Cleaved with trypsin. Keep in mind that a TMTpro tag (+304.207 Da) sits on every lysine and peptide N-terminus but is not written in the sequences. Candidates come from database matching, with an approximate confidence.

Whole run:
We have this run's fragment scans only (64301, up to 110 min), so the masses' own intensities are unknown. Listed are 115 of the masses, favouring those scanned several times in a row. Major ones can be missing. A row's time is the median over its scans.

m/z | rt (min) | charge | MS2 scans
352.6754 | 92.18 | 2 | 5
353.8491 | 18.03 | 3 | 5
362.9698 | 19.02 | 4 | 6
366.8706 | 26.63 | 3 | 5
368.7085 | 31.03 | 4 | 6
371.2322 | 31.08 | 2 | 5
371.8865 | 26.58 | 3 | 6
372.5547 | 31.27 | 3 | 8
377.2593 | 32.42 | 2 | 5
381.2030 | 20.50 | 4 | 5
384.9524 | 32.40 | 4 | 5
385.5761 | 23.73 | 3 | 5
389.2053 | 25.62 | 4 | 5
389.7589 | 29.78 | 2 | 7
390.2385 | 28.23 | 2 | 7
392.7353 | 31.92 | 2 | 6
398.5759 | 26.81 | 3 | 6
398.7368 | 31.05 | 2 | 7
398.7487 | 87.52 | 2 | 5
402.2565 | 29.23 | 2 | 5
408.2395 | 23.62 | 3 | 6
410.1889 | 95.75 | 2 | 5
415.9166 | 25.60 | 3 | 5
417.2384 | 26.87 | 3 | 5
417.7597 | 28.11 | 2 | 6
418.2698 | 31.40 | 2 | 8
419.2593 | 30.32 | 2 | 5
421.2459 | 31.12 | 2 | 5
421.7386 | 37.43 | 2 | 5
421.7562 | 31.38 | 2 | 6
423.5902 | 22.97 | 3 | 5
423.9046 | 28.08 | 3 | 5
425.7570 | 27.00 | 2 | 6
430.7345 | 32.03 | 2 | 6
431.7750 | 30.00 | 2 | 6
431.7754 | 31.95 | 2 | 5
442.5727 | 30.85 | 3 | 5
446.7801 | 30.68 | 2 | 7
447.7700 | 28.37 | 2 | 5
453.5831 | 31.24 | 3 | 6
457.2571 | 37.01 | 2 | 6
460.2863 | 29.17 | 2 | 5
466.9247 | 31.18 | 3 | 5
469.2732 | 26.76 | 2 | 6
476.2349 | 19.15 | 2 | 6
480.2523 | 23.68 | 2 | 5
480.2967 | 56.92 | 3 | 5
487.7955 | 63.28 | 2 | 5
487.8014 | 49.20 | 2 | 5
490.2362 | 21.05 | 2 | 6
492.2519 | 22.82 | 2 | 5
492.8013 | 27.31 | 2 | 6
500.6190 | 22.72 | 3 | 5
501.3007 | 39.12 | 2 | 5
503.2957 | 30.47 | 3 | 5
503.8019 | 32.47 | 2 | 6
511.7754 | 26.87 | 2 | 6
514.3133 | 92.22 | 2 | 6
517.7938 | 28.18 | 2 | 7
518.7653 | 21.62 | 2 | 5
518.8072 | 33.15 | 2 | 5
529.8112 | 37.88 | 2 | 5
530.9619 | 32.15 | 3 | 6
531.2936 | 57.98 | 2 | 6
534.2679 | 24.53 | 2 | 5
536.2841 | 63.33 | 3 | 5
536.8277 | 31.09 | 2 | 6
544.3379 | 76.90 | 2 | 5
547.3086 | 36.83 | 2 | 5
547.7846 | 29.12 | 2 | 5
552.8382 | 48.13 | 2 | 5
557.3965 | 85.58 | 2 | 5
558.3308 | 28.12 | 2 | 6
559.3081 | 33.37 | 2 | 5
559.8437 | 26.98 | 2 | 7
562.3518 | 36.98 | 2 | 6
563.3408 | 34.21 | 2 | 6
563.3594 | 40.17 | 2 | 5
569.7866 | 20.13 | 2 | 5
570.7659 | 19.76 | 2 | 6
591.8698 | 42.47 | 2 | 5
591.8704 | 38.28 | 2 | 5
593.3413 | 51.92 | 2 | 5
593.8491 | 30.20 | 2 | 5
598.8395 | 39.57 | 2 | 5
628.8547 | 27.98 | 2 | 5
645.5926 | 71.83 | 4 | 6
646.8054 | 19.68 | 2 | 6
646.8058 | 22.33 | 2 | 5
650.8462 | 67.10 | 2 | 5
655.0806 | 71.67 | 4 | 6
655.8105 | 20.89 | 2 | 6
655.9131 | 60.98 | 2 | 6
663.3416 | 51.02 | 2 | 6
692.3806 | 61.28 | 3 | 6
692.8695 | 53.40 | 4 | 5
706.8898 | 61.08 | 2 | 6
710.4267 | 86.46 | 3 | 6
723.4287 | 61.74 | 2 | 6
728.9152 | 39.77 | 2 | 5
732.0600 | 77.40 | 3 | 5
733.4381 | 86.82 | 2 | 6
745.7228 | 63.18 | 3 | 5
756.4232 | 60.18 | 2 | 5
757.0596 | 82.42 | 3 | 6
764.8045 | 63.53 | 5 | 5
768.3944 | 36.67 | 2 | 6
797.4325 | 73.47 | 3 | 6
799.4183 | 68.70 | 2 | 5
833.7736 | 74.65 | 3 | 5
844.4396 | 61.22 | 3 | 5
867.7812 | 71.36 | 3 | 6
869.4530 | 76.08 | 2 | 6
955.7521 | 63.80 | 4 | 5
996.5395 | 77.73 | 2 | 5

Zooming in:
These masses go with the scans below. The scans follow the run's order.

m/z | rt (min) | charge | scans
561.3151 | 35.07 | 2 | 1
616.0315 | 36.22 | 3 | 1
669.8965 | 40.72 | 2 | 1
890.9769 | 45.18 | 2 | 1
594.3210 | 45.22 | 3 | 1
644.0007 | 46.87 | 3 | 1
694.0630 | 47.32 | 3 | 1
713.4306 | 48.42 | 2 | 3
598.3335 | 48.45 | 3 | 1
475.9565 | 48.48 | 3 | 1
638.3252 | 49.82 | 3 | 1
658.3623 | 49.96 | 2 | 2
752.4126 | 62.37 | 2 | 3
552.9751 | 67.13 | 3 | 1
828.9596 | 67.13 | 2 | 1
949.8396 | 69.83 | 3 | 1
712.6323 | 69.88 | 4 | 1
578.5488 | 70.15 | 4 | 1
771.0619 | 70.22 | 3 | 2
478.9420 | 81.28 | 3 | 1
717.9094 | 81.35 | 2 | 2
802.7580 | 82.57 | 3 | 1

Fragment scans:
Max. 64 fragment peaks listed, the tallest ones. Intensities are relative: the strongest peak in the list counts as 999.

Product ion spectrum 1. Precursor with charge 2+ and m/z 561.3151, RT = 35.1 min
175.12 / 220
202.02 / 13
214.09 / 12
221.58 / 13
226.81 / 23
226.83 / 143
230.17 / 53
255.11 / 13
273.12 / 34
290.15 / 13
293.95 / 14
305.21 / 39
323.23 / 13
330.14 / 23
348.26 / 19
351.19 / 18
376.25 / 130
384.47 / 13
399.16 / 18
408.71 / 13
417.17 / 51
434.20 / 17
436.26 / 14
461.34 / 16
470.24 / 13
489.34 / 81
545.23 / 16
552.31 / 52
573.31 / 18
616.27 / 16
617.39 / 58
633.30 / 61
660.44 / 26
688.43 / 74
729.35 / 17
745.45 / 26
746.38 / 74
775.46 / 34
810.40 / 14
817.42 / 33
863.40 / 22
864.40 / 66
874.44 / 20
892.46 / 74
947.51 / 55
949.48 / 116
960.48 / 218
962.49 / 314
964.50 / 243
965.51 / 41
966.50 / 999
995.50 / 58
Best hit: ALAGASGDR, near certain
Fragment matches: 175.12 y1 | 376.25 b1 | 489.34 b2 | 688.43 b5 | 746.38 y8 | 633.30 y7 | 617.39 b4 | 947.51 b8 | 552.31 p-H2O++ | 417.17 y4-NH3 | 305.21 intact tag | 775.46 b6 | 273.12 y2-NH3 | 660.44 a5 | 330.14 y3-NH3 | 348.26 a1 | 434.20 y4 | 729.35 y8-NH3 | 461.34 a2 | 545.23 y6-NH3 | 616.27 y7-NH3 | 290.15 y2

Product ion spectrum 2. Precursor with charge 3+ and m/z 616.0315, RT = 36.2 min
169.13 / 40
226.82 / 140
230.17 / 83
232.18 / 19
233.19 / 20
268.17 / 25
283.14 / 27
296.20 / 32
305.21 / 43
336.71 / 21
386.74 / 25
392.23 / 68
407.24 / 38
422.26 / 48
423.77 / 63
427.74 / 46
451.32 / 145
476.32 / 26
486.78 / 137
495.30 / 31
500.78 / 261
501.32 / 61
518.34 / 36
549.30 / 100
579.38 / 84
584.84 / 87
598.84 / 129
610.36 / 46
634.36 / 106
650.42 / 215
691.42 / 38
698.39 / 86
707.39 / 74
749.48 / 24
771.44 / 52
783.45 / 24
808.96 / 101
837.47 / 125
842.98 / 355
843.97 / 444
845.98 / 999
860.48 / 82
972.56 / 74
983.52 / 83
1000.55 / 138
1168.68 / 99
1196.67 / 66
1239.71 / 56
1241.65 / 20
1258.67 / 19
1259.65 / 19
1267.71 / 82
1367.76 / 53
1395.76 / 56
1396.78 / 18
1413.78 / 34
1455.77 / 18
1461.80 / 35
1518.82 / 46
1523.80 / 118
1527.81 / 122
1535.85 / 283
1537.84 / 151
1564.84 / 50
Best hit: GRPGQAEPVAQK, near certain
Fragment matches: 500.78 b7++ | 650.42 y3 | 451.32 y1 | 1000.55 b7 | 598.84 b9++ | 634.36 b10++ | 549.30 b8++ | 1168.68 a9 | 698.39 b11++ | 579.38 y2 | 983.52 b7-NH3 | 1267.71 b10 | 972.56 a7 | 392.23 b5-NH3++ | 1196.67 b9 | 423.77 y5++ | 1395.76 b11 | 1239.71 a10 | 1367.76 a11 | 610.36 p-NH3+++ | 427.74 b6-NH3++ | 305.21 intact tag | 518.34 b2 | 283.14 internal PGQ | 268.17 internal PVA | 783.45 b5-NH3 | 749.48 y4 | 336.71 b4++

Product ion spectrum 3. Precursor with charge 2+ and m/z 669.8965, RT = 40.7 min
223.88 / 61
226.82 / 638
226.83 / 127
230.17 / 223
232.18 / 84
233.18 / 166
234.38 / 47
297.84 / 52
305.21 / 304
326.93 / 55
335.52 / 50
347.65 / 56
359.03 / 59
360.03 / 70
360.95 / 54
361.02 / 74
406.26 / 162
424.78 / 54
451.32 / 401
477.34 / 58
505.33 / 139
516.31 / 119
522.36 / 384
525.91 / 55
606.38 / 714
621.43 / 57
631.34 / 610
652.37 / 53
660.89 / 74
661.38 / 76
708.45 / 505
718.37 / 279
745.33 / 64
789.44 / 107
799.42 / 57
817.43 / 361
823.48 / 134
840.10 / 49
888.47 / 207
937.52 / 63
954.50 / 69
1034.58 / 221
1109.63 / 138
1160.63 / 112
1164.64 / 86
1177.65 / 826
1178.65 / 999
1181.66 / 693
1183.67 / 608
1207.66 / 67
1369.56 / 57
Best hit: PNDSVAK, near certain
Fragment matches: 631.34 b3 | 708.45 y4 | 451.32 y1 | 522.36 y2 | 817.43 b5 | 305.21 intact tag | 718.37 b4 | 888.47 b6 | 505.33 y2-NH3 | 823.48 y5 | 516.31 b2 | 789.44 a5 | 661.38 p-NH3++ | 660.89 p-H2O++ | 937.52 y6 | 621.43 y3 | 799.42 b5-H2O

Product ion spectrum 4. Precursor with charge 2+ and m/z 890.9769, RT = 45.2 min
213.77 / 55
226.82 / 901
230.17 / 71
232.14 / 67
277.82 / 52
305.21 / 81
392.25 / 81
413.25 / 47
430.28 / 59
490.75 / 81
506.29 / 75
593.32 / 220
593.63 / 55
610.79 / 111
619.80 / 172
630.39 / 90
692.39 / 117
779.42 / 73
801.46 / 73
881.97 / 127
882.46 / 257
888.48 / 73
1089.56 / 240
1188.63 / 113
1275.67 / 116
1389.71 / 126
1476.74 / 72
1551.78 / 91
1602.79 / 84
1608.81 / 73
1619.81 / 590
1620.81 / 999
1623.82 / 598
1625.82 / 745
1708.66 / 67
Best hit: SNSVSNSGNSLVVGR, near certain
Fragment matches: 882.46 p-NH3++ | 1089.56 y11 | 593.32 b3 | 881.97 p-H2O++ | 1389.71 y14 | 692.39 b4 | 1275.67 y13 | 1188.63 y12 | 630.39 y6 | 305.21 intact tag | 392.25 b1 | 506.29 b2 | 801.46 y8 | 779.42 b5 | 888.48 y9 | 232.14 y2 | 430.28 y4 | 413.25 y4-NH3

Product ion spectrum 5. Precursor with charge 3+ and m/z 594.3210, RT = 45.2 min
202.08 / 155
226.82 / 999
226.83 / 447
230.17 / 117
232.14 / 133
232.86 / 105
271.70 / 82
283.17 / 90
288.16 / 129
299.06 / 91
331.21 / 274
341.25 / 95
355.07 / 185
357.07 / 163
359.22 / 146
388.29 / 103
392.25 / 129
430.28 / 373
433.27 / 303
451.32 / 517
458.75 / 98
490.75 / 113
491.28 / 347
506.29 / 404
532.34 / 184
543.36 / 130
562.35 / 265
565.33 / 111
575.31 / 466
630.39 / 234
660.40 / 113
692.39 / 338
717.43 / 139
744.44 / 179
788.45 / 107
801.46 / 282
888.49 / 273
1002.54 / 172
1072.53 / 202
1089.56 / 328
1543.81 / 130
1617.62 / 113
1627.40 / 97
The same neutral mass as scan 4, at another charge and at about the same time. The peaks in common include that scan's b2, b4, y2, y4, y6, y8, y9 and y11.
Best hit: SNSVSNSGNSLVVGR, near certain
Fragment matches: 575.31 b3-H2O | 506.29 b2 | 430.28 y4 | 692.39 b4 | 1089.56 y11 | 801.46 y8 | 331.21 y3 | 888.49 y9 | 630.39 y6 | 1072.53 y11-NH3 | 744.44 y7 | 1002.54 y10 | 202.08 internal NS | 232.14 y2 | 543.36 y5 | 392.25 b1 | 565.33 a3

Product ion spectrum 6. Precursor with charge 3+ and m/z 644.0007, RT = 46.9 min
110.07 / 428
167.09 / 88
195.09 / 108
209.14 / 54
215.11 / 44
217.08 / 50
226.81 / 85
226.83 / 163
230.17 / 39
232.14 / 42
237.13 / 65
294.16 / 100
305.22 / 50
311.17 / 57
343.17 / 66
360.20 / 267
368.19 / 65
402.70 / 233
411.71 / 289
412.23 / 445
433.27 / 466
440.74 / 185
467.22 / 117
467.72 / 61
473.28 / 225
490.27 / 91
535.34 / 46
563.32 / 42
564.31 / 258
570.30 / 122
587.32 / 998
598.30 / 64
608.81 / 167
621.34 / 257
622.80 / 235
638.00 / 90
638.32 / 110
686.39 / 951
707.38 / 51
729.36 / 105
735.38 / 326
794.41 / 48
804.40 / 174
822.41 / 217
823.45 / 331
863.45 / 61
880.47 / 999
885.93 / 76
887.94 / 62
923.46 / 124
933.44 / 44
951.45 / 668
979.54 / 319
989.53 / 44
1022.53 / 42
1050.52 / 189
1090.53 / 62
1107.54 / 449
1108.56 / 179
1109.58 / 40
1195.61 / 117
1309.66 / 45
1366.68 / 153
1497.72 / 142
Best hit: QMGNSEVGHVNLGAGR, near certain
Fragment matches: 880.47 y9 | 587.32 y6 | 686.39 y7 | 951.45 b6 | 433.27 b1 | 1107.54 b8 | 412.23 y8++ | 110.07 Imm-H | 823.45 y8 | 735.38 b4 | 979.54 y10 | 360.20 y4 | 564.31 b2 | 621.34 b3 | 622.80 b9++ | 473.28 y5 | 822.41 b5 | 1050.52 b7 | 440.74 y9++ | 804.40 b5-H2O | 1366.68 y14 | 1497.72 y15 | 923.46 a6 | 570.30 y6-NH3 | 1195.61 y12 | 638.32 p-NH3+++ | 195.09 internal GH | 729.36 b11++ | 294.16 internal VGH | 490.27 y10++ | 638.00 p-H2O+++ | 167.09 internal GH-CO | 343.17 y4-NH3 | 237.13 internal HV | 863.45 y9-NH3 | 209.14 internal HV-CO | 707.38 a4 | 217.08 internal SE | 305.22 intact tag | 794.41 a5 | 1309.66 y13 | 933.44 b6-H2O | 215.11 y2-NH3 | 1022.53 a7 | 232.14 y2

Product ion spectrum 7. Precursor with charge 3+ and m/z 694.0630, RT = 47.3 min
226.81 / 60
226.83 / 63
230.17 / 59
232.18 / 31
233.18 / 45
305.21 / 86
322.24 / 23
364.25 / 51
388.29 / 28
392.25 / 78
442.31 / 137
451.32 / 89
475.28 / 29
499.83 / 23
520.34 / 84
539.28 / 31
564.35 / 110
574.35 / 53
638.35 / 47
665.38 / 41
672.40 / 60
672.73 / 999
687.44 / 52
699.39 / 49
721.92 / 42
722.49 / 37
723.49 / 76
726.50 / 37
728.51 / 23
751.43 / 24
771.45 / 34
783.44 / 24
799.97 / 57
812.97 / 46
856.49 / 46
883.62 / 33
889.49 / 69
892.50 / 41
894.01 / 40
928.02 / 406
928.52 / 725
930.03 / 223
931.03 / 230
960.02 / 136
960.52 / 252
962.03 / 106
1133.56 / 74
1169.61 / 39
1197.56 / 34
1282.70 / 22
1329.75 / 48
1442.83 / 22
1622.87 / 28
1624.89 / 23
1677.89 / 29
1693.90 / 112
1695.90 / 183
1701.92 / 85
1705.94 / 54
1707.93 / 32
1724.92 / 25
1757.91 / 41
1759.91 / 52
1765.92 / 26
Best hit: SM(ox)VISDEDKK, very likely
Fragment matches: 672.73 p-CH4SO+++ | 442.31 y2++ | 564.35 y4++ | 451.32 y1 | 305.21 intact tag | 392.25 b1 | 1133.56 b8-CH4SO | 889.49 b6-CH4SO | 574.35 b3-CH4SO | 687.44 b4-CH4SO | 364.25 a1 | 1329.75 y6 | 638.35 b3 | 721.92 y7++ | 665.38 y6++ | 771.45 y8++ | 1197.56 b8 | 883.62 y2 | 539.28 b2 | 475.28 b2-CH4SO | 751.43 b4 | 499.83 y3++ | 1442.83 y7

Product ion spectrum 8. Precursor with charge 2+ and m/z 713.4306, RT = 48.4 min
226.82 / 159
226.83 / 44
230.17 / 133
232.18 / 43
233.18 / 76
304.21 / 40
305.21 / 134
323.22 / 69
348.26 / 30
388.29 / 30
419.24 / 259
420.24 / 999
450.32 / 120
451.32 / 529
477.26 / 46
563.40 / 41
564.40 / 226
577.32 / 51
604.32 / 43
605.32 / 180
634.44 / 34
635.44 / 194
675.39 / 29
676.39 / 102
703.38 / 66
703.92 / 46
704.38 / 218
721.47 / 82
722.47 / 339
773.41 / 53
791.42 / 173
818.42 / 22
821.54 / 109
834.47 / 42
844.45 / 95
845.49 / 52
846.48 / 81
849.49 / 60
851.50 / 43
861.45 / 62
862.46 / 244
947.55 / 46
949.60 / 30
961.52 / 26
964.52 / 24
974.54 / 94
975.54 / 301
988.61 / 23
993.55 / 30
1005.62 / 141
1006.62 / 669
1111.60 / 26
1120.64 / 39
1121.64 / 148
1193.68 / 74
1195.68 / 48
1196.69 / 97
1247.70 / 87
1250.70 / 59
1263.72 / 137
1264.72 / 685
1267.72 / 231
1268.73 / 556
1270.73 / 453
Best hit: N(deam)GQVSAIK, near certain
Fragment matches: 420.24 b1 | 1006.62 y7 | 451.32 y1 | 722.47 y4 | 975.54 b7 | 862.46 b6 | 564.40 y2 | 704.38 b4 | 635.44 y3 | 605.32 b3 | 791.42 b5 | 305.21 intact tag | 821.54 y5 | 676.39 a4 | 844.45 b6-H2O | 773.41 b5-H2O | 577.32 a3 | 947.55 a7 | 477.26 b2 | 834.47 a6 | 949.60 y6 | 988.61 y7-H2O

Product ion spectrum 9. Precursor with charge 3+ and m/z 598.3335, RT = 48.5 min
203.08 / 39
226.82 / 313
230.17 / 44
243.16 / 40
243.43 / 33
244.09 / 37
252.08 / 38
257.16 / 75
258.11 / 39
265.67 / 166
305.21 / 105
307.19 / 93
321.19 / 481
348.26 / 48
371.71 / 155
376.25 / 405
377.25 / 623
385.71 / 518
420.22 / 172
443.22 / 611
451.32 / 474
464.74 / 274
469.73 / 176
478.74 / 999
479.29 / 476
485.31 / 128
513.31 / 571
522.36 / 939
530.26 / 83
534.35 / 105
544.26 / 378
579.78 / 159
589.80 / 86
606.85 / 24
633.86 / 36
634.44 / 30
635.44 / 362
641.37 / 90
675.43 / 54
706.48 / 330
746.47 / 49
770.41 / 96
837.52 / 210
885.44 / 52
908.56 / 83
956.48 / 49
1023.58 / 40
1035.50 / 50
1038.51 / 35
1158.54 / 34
Best hit: AHQEN(deam)AMAIAK, near certain
Fragment matches: 478.74 b6++ | 522.36 y2 | 443.22 b5++ | 513.31 b2 | 385.71 b4++ | 321.19 b3++ | 451.32 y1 | 376.25 b1 | 544.26 b7++ | 635.44 y3 | 706.48 y4 | 837.52 y5 | 469.73 b6-H2O++ | 579.78 b8++ | 485.31 a2 | 305.21 intact tag | 770.41 b4 | 641.37 b3 | 908.56 y6 | 257.16 b2++ | 885.44 b5 | 956.48 b6 | 348.26 a1 | 1023.58 y7 | 258.11 internal QE | 203.08 internal AM

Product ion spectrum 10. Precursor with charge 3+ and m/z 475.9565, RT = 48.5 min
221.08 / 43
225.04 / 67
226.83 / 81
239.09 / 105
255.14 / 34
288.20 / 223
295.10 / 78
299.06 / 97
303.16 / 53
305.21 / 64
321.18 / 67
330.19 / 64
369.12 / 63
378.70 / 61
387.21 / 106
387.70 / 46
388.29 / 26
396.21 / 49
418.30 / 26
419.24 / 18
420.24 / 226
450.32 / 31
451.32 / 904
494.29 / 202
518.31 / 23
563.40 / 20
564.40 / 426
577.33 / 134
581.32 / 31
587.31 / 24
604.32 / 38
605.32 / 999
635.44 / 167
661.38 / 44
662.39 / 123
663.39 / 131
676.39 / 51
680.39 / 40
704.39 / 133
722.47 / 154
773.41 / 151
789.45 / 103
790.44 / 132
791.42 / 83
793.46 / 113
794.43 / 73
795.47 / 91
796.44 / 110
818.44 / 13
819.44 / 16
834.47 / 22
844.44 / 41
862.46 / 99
Same neutral mass as scan 8, at another charge and at about the same time. The peaks in common include scan 8's b3, b4, b5, b6, y1, y2, y3 and y4.
Best hit: N(deam)GQVSAIK, near certain
Fragment matches: 605.32 b3 | 451.32 y1 | 564.40 y2 | 420.24 b1 | 635.44 y3 | 722.47 y4 | 773.41 b5-H2O | 577.33 a3 | 704.39 b4 | 862.46 b6 | 791.42 b5 | 305.21 intact tag | 676.39 a4 | 844.44 b6-H2O | 587.31 b3-H2O | 834.47 a6

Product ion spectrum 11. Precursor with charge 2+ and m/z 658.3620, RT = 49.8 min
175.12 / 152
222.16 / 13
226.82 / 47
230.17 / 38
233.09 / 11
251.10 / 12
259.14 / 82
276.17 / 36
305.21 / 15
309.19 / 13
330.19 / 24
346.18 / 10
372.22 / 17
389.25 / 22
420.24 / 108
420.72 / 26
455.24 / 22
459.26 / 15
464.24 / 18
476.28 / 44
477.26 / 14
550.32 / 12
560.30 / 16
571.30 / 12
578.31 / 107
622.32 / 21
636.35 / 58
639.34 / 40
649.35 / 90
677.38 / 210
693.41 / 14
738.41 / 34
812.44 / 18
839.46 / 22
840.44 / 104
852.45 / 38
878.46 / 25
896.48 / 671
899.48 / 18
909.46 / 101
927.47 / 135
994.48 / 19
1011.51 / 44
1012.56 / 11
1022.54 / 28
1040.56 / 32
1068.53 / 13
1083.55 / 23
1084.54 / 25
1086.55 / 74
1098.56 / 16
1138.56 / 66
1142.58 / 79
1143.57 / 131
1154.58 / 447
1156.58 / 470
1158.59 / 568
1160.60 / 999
Best hit: DGTVYSITR, near certain
Fragment matches: 896.48 y8 | 677.38 b4 | 175.12 y1 | 927.47 b6 | 420.24 b1 | 578.31 b3 | 840.44 b5 | 909.46 b6-H2O | 649.35 p-H2O++ | 259.14 y2-NH3 | 476.28 y4 | 639.34 y5 | 276.17 y2 | 738.41 y6 | 1040.56 b7 | 1022.54 b7-H2O | 839.46 y7 | 389.25 y3 | 622.32 y5-NH3 | 812.44 a5 | 899.48 a6 | 372.22 y3-NH3 | 560.30 b3-H2O | 305.21 intact tag | 459.26 b2-H2O | 477.26 b2 | 550.32 a3 | 1012.56 a7

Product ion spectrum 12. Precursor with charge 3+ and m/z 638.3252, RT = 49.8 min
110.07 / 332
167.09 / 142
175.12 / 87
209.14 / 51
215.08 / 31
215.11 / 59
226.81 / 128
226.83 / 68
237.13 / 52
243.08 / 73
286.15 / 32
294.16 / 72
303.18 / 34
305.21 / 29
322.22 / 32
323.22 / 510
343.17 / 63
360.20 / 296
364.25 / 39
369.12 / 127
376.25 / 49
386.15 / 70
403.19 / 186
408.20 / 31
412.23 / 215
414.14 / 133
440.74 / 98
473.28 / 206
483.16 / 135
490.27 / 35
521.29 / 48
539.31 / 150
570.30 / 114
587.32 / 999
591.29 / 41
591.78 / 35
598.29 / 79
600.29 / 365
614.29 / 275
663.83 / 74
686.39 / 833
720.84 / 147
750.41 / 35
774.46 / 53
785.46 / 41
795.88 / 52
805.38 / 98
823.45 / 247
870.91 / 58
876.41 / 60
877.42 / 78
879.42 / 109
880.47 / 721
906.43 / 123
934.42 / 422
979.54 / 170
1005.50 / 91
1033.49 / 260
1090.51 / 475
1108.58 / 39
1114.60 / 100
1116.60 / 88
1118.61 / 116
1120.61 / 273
Best hit: QMGN(-nh3)SEVGHVNLGAGR, toss-up; else Q(-nh3)MGNSEVGHVNLGAGR, long shot
The peaks do not settle the modification site.
Fragment matches (first sequence): 587.32 y6 | 686.39 y7 | 880.47 y9 | 1090.51 b8 | 934.42 b6 | 110.07 Imm-H | 360.20 y4 | 614.29 b9++ | 1033.49 b7 | 823.45 y8 | 412.23 y8++ | 473.28 y5 | 979.54 y10 | 720.84 b11++ | 906.43 a6 | 570.30 y6-NH3 | 805.38 b5 | 440.74 y9++ | 1005.50 a7 | 175.12 y1 | 663.83 b10++ | 294.16 internal VGH | 343.17 y4-NH3 | 215.11 y2-NH3 | 237.13 internal HV | 209.14 internal HV-CO | 1108.58 y11 | 490.27 y10++ | 303.18 y3 | 286.15 y3-NH3 | 408.20 internal GHVN | 305.21 intact tag

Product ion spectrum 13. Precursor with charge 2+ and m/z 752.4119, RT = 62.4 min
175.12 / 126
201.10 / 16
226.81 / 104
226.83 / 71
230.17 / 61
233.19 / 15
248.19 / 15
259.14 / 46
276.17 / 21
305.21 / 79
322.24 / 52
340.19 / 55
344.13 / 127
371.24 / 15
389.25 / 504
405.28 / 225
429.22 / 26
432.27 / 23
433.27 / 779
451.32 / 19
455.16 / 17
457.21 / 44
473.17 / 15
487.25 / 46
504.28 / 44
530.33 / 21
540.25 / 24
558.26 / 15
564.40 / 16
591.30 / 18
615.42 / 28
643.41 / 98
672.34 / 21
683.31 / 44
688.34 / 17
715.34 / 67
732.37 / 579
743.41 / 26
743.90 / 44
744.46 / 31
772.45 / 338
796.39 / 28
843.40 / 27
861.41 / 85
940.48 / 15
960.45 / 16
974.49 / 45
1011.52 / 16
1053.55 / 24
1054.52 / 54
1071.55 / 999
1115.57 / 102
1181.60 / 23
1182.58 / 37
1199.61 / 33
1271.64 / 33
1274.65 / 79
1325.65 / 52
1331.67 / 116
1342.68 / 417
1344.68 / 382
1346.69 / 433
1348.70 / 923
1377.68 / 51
Best hit: QPLEPMDITR, near certain
Fragment matches: 1071.55 y9 | 433.27 b1 | 732.37 y6 | 389.25 y3 | 772.45 b4 | 405.28 a1 | 344.13 internal PMD | 175.12 y1 | 1115.57 b7 | 643.41 b3 | 861.41 y7 | 305.21 intact tag | 715.34 y6-NH3 | 340.19 internal PLE | 1054.52 y9-NH3 | 487.25 y4-NH3 | 259.14 y2-NH3 | 974.49 y8 | 683.31 internal PLEPMD | 457.21 internal PMDI | 504.28 y4 | 743.90 p-NH3++ | 744.46 a4 | 615.42 a3 | 843.40 y7-H2O | 743.41 p-H2O++ | 1053.55 y9-H2O | 276.17 y2 | 530.33 b2 | 558.26 internal PMDIT | 473.17 internal EPMD | 371.24 y3-H2O

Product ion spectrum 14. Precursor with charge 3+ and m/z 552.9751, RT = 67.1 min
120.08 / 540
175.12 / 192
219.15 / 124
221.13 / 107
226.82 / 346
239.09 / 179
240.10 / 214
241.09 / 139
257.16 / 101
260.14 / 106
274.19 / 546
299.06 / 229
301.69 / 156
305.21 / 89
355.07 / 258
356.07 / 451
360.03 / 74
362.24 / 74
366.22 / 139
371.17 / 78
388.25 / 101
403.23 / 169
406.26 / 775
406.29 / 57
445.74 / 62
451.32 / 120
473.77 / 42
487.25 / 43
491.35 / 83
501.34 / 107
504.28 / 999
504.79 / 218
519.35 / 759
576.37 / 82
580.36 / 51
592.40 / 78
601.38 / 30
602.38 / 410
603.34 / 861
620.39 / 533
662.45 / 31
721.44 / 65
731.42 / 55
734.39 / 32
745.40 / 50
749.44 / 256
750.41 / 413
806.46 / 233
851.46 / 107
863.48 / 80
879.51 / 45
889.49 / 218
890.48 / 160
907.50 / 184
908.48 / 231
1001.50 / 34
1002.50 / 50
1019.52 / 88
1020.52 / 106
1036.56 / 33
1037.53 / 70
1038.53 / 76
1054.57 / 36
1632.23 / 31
Best hit: TLTEGTFVTEVR, near certain
Fragment matches: 504.28 y4 | 603.34 y5 | 406.26 b1 | 519.35 b2 | 274.19 y2 | 120.08 Imm-F | 620.39 b3 | 750.41 y6 | 602.38 b3-H2O | 749.44 b4 | 806.46 b5 | 908.48 y8 | 889.49 b6-H2O | 175.12 y1 | 907.50 b6 | 403.23 y3 | 890.48 y8-H2O | 501.34 b2-H2O | 851.46 y7 | 1020.52 y9-H2O isotope | 257.16 y2-NH3 | 305.21 intact tag | 1019.52 y9-H2O | 491.35 a2 | 592.40 a3 | 1038.53 y9 isotope | 1037.53 y9 | 721.44 a4 | 445.74 y8-H2O++ | 731.42 b4-H2O | 879.51 a6 | 487.25 y4-NH3 | 1054.57 b7 | 1036.56 b7-H2O

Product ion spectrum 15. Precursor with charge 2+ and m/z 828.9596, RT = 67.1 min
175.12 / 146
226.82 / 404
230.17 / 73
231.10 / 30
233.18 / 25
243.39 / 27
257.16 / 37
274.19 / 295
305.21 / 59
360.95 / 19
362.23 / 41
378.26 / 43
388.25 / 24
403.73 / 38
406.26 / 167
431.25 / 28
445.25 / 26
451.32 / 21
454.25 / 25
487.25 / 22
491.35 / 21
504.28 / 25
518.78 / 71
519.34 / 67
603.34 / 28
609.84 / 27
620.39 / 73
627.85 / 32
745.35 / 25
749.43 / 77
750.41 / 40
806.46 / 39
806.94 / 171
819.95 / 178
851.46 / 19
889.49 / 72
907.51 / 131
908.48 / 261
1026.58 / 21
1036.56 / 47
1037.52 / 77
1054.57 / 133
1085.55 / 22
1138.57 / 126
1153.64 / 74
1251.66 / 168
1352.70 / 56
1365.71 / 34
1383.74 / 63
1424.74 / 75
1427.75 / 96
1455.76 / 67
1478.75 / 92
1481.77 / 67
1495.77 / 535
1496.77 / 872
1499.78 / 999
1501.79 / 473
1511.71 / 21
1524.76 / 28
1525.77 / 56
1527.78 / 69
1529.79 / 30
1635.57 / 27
Same neutral mass as scan 14, at another charge and at about the same time. The peaks in common include that scan's y1, y2, y4, y5, y6, y7, y8 and y9.
Best hit: TLTEGTFVTEVR, near certain
Fragment matches: 274.19 y2 | 908.48 y8 | 819.95 p-H2O++ | 1251.66 y11 | 406.26 b1 | 175.12 y1 | 1054.57 b7 | 907.51 b6 | 1138.57 y10 | 749.43 b4 | 1037.52 y9 | 1153.64 b8 | 620.39 b3 | 889.49 b6-H2O | 519.34 b2 | 1383.74 b10 | 305.21 intact tag | 1036.56 b7-H2O | 378.26 a1 | 750.41 y6 | 806.46 b5 | 257.16 y2-NH3 | 1365.71 b10-H2O | 603.34 y5 | 504.28 y4 | 487.25 y4-NH3 | 1026.58 a7 | 491.35 a2 | 851.46 y7

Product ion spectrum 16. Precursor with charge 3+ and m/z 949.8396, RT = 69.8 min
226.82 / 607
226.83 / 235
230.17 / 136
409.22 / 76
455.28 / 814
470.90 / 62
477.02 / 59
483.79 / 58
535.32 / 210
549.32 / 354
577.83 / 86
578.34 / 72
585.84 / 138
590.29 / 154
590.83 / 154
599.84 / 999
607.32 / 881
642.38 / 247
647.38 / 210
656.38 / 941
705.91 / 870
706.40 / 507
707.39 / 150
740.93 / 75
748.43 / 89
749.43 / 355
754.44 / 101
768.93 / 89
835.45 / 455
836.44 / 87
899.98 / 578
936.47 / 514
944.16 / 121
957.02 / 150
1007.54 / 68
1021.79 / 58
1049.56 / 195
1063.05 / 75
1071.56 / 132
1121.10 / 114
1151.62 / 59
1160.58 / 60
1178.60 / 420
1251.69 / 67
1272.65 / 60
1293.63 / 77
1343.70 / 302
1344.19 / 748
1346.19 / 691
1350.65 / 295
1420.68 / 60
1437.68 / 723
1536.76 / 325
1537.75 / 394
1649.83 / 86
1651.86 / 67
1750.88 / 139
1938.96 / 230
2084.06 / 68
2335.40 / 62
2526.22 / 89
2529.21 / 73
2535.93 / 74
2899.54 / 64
Best hit: GKDGMTIVSGDEITEVPTYAR, near certain
Fragment matches: 599.84 b6++ | 656.38 b7++ | 607.32 y5 | 705.91 b8++ | 455.28 b3++ | 1437.68 y13 | 899.98 b12++ | 936.47 y8 | 1178.60 y10 | 1537.75 y14 isotope | 749.43 b9++ | 549.32 b5++ | 1536.76 y14 | 1350.65 y12 | 1938.96 y18 | 647.38 b7-H2O++ | 1049.56 y9 | 590.29 y5-NH3 | 590.83 b6-H2O++ | 1750.88 y16 | 1071.56 b15++ | 944.16 p-NH3+++ | 1121.10 b16++ | 768.93 b10-H2O++ | 1649.83 y15 | 1293.63 y11 | 409.22 y3 | 1063.05 b15-NH3++ | 1160.58 y10-H2O | 483.79 b4++

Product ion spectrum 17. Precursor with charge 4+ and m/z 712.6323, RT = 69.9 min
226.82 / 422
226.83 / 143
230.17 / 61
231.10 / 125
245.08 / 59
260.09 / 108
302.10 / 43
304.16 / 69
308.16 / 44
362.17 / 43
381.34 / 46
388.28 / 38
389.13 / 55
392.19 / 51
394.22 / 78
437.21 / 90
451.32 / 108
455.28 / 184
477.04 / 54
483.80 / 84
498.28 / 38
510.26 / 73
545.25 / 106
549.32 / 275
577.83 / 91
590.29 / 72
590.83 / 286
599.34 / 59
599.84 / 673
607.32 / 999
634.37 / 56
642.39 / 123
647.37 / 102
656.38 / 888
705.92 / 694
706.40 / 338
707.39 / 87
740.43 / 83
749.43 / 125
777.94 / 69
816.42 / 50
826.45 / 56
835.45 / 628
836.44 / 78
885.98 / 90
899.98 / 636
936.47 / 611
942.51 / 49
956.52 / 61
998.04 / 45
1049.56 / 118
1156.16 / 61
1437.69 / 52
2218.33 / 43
The same neutral mass as scan 16, at another charge and at about the same time. Recurring here: scan 16's b7++, b8++, b9++, b12++, y5, y8, y9 and y13.
Best hit: GKDGMTIVSGDEITEVPTYAR, near certain
Fragment matches: 607.32 y5 | 656.38 b7++ | 705.92 b8++ | 599.84 b6++ | 899.98 b12++ | 835.45 b11++ | 936.47 y8 | 590.83 b6-H2O++ | 549.32 b5++ | 455.28 b3++ | 231.10 internal TE | 749.43 b9++ | 1049.56 y9 | 260.09 internal SGD | 647.37 b7-H2O++ | 483.80 b4++ | 740.43 b9-H2O++ | 510.26 y4 | 590.29 y5-NH3 | 304.16 y5++ | 777.94 b10++ | 956.52 b13++ | 245.08 internal DE | 826.45 b11-H2O++ | 389.13 internal SGDE | 1437.69 y13 | 392.19 y3-NH3 | 816.42 y15-H2O++ | 998.04 b14-H2O++ | 302.10 internal GDE | 362.17 internal PTY

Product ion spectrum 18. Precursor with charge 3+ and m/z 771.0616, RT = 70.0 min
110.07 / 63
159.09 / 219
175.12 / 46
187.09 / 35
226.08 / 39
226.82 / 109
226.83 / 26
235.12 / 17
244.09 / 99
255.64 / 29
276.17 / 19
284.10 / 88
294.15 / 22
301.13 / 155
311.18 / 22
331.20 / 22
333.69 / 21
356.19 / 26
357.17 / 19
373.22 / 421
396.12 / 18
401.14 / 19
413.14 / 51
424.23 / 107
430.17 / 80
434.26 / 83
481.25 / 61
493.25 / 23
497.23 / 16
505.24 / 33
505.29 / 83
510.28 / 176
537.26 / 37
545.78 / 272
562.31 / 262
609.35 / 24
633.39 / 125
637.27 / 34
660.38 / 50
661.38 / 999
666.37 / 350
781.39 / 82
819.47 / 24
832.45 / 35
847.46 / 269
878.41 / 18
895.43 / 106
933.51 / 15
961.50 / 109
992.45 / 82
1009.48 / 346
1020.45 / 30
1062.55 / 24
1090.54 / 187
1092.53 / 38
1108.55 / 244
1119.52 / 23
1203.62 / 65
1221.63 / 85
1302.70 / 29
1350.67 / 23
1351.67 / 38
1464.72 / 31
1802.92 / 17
Best hit: EAGVWNELVNNDGVHPTR, near certain
Fragment matches: 661.38 b4 | 373.22 y3 | 666.37 y6 | 1009.48 y9 | 545.78 y10-H2O++ | 847.46 b5 | 562.31 b3 | 1108.55 y10 | 159.09 Imm-W | 1090.54 b7 | 510.28 y4 | 301.13 internal WN | 633.39 a4 | 961.50 b6 | 895.43 y8 | 244.09 internal NE | 1221.63 y11 | 434.26 b1 | 505.29 b2 | 781.39 y7 | 992.45 y9-NH3 | 430.17 internal WNE | 1203.62 b8 | 110.07 Imm-H | 175.12 y1 | 226.08 internal NE-H2O | 505.24 y9++ | 1464.72 y13 | 1302.70 b9 | 255.64 y4++ | 356.19 y3-NH3 | 819.47 a5 | 1062.55 a7 | 609.35 y5 | 1350.67 y12 | 493.25 y4-NH3 | 294.15 internal GVH | 333.69 y6++ | 357.17 internal NEL | 276.17 y2 | 401.14 internal NNDG | 878.41 y8-NH3 | 235.12 internal HP | 933.51 a6

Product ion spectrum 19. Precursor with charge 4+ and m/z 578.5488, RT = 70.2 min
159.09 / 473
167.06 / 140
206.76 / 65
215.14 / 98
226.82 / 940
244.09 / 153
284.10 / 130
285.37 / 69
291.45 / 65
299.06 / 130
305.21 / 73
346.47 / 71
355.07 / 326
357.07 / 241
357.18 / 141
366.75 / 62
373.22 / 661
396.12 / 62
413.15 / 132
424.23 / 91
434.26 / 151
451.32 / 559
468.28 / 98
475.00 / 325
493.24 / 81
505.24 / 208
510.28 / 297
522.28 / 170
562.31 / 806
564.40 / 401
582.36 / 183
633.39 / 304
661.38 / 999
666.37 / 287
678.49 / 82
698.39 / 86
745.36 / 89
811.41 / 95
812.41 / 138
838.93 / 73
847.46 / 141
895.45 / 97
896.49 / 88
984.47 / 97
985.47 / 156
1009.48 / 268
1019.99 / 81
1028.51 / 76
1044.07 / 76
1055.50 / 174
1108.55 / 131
Same neutral mass as scan 18, in a different charge state and at about the same time. Recurring here: scan 18's b4, b5, y3, y4, y6, y9, y9++ and y10.
Best hit: EAGVWNELVNNDGVHPTR, near certain
Fragment matches: 661.38 b4 | 562.31 b3 | 373.22 y3 | 159.09 Imm-W | 633.39 a4 | 510.28 y4 | 666.37 y6 | 1009.48 y9 | 505.24 y9++ | 244.09 internal NE | 434.26 b1 | 357.18 internal NEL | 847.46 b5 | 1108.55 y10 | 305.21 intact tag

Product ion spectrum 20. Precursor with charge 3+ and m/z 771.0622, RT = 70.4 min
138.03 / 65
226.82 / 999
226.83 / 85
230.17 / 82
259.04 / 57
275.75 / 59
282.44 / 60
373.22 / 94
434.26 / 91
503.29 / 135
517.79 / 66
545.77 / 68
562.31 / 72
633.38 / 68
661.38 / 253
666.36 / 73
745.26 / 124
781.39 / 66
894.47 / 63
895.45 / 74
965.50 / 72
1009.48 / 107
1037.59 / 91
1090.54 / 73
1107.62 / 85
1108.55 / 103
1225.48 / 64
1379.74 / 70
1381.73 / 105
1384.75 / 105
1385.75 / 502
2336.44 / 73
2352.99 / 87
Same neutral mass as scan 19, in a different charge state and at about the same time. Recurring here: scan 19's b1, b3, b4, y3, y6, y9 and y10.
Best hit: EAGVWNELVNNDGVHPTR, near certain
Fragment matches: 661.38 b4 | 1009.48 y9 | 1108.55 y10 | 373.22 y3 | 434.26 b1 | 895.45 y8 | 1090.54 b7 | 666.36 y6 | 562.31 b3 | 545.77 y10-H2O++ | 633.38 a4 | 781.39 y7

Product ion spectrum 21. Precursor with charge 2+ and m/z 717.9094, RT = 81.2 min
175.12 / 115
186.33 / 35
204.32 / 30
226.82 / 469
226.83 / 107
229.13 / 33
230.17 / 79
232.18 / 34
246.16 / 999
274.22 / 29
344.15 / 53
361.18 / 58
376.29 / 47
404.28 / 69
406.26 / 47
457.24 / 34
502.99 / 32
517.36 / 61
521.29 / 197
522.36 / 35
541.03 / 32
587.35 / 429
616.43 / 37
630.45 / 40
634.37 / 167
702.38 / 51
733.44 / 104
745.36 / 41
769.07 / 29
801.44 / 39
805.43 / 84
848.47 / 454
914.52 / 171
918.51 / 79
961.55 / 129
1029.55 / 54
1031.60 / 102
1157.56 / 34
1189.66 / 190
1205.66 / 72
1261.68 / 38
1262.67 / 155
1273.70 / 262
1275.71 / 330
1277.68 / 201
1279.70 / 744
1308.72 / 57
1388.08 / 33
Best hit: TDIVDLIDAR, near certain
Fragment matches: 246.16 y2 | 848.47 b5 | 587.35 y5 | 521.29 b2 | 1189.66 b8 | 914.52 y8 | 634.37 b3 | 961.55 b6 | 175.12 y1 | 733.44 b4 | 361.18 y3 | 1029.55 y9 | 344.15 y3-NH3 | 702.38 y6 | 406.26 b1 | 801.44 y7 | 457.24 y4-NH3 | 229.13 y2-NH3

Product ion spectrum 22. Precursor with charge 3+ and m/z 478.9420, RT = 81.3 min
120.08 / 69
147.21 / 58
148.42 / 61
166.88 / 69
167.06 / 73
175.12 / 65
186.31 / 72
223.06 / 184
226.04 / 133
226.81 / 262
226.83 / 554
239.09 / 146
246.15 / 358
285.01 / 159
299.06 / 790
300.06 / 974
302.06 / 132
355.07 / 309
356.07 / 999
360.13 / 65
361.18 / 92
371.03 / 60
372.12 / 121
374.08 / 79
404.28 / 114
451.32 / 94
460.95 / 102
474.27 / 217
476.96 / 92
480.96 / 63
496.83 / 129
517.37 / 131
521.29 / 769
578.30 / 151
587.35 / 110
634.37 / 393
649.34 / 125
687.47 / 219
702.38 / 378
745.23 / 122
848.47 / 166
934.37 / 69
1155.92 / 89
Same neutral mass as scan 21, at another charge and at about the same time. Recurring here: scan 21's b2, b3, b5, y1, y2, y3, y5 and y6.
Best hit: TDIVDLIDAR, near certain
Fragment matches: 521.29 b2 | 634.37 b3 | 702.38 y6 | 246.15 y2 | 474.27 y4 | 848.47 b5 | 587.35 y5 | 361.18 y3 | 175.12 y1

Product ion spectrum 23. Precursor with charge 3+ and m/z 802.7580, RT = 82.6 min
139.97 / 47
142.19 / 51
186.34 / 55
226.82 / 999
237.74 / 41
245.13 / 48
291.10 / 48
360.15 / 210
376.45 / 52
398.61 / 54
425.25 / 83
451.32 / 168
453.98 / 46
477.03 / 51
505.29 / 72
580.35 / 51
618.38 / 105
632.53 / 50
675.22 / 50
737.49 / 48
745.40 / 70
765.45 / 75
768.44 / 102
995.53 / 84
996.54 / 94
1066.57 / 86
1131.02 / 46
Best hit: EALFTEAPFDVNSTEK, near certain
Fragment matches: 360.15 internal PFD | 451.32 y1 | 618.38 b3 | 768.44 y4 | 996.54 b6 isotope | 1066.57 b7 | 995.53 b6 | 765.45 b4 | 505.29 b2 | 580.35 y2

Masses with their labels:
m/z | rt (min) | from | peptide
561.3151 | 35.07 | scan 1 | ALAGASGDR
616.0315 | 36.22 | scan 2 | GRPGQAEPVAQK
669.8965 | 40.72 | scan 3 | PNDSVAK
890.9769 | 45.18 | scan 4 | SNSVSNSGNSLVVGR
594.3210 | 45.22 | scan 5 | SNSVSNSGNSLVVGR
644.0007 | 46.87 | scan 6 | QMGNSEVGHVNLGAGR
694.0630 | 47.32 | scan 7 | SM(ox)VISDEDKK
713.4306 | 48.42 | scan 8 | N(deam)GQVSAIK
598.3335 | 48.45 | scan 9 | AHQEN(deam)AMAIAK
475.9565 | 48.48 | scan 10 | N(deam)GQVSAIK
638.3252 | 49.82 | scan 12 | QMGN(-nh3)SEVGHVNLGAGR (only a guess)
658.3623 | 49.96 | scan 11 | DGTVYSITR
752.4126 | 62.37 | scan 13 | QPLEPMDITR
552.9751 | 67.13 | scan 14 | TLTEGTFVTEVR
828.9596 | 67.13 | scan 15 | TLTEGTFVTEVR
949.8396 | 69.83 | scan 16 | GKDGMTIVSGDEITEVPTYAR
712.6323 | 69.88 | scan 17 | GKDGMTIVSGDEITEVPTYAR
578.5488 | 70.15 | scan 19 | EAGVWNELVNNDGVHPTR
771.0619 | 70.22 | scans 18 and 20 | EAGVWNELVNNDGVHPTR
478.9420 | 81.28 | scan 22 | TDIVDLIDAR
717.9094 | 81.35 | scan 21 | TDIVDLIDAR
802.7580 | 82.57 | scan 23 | EALFTEAPFDVNSTEK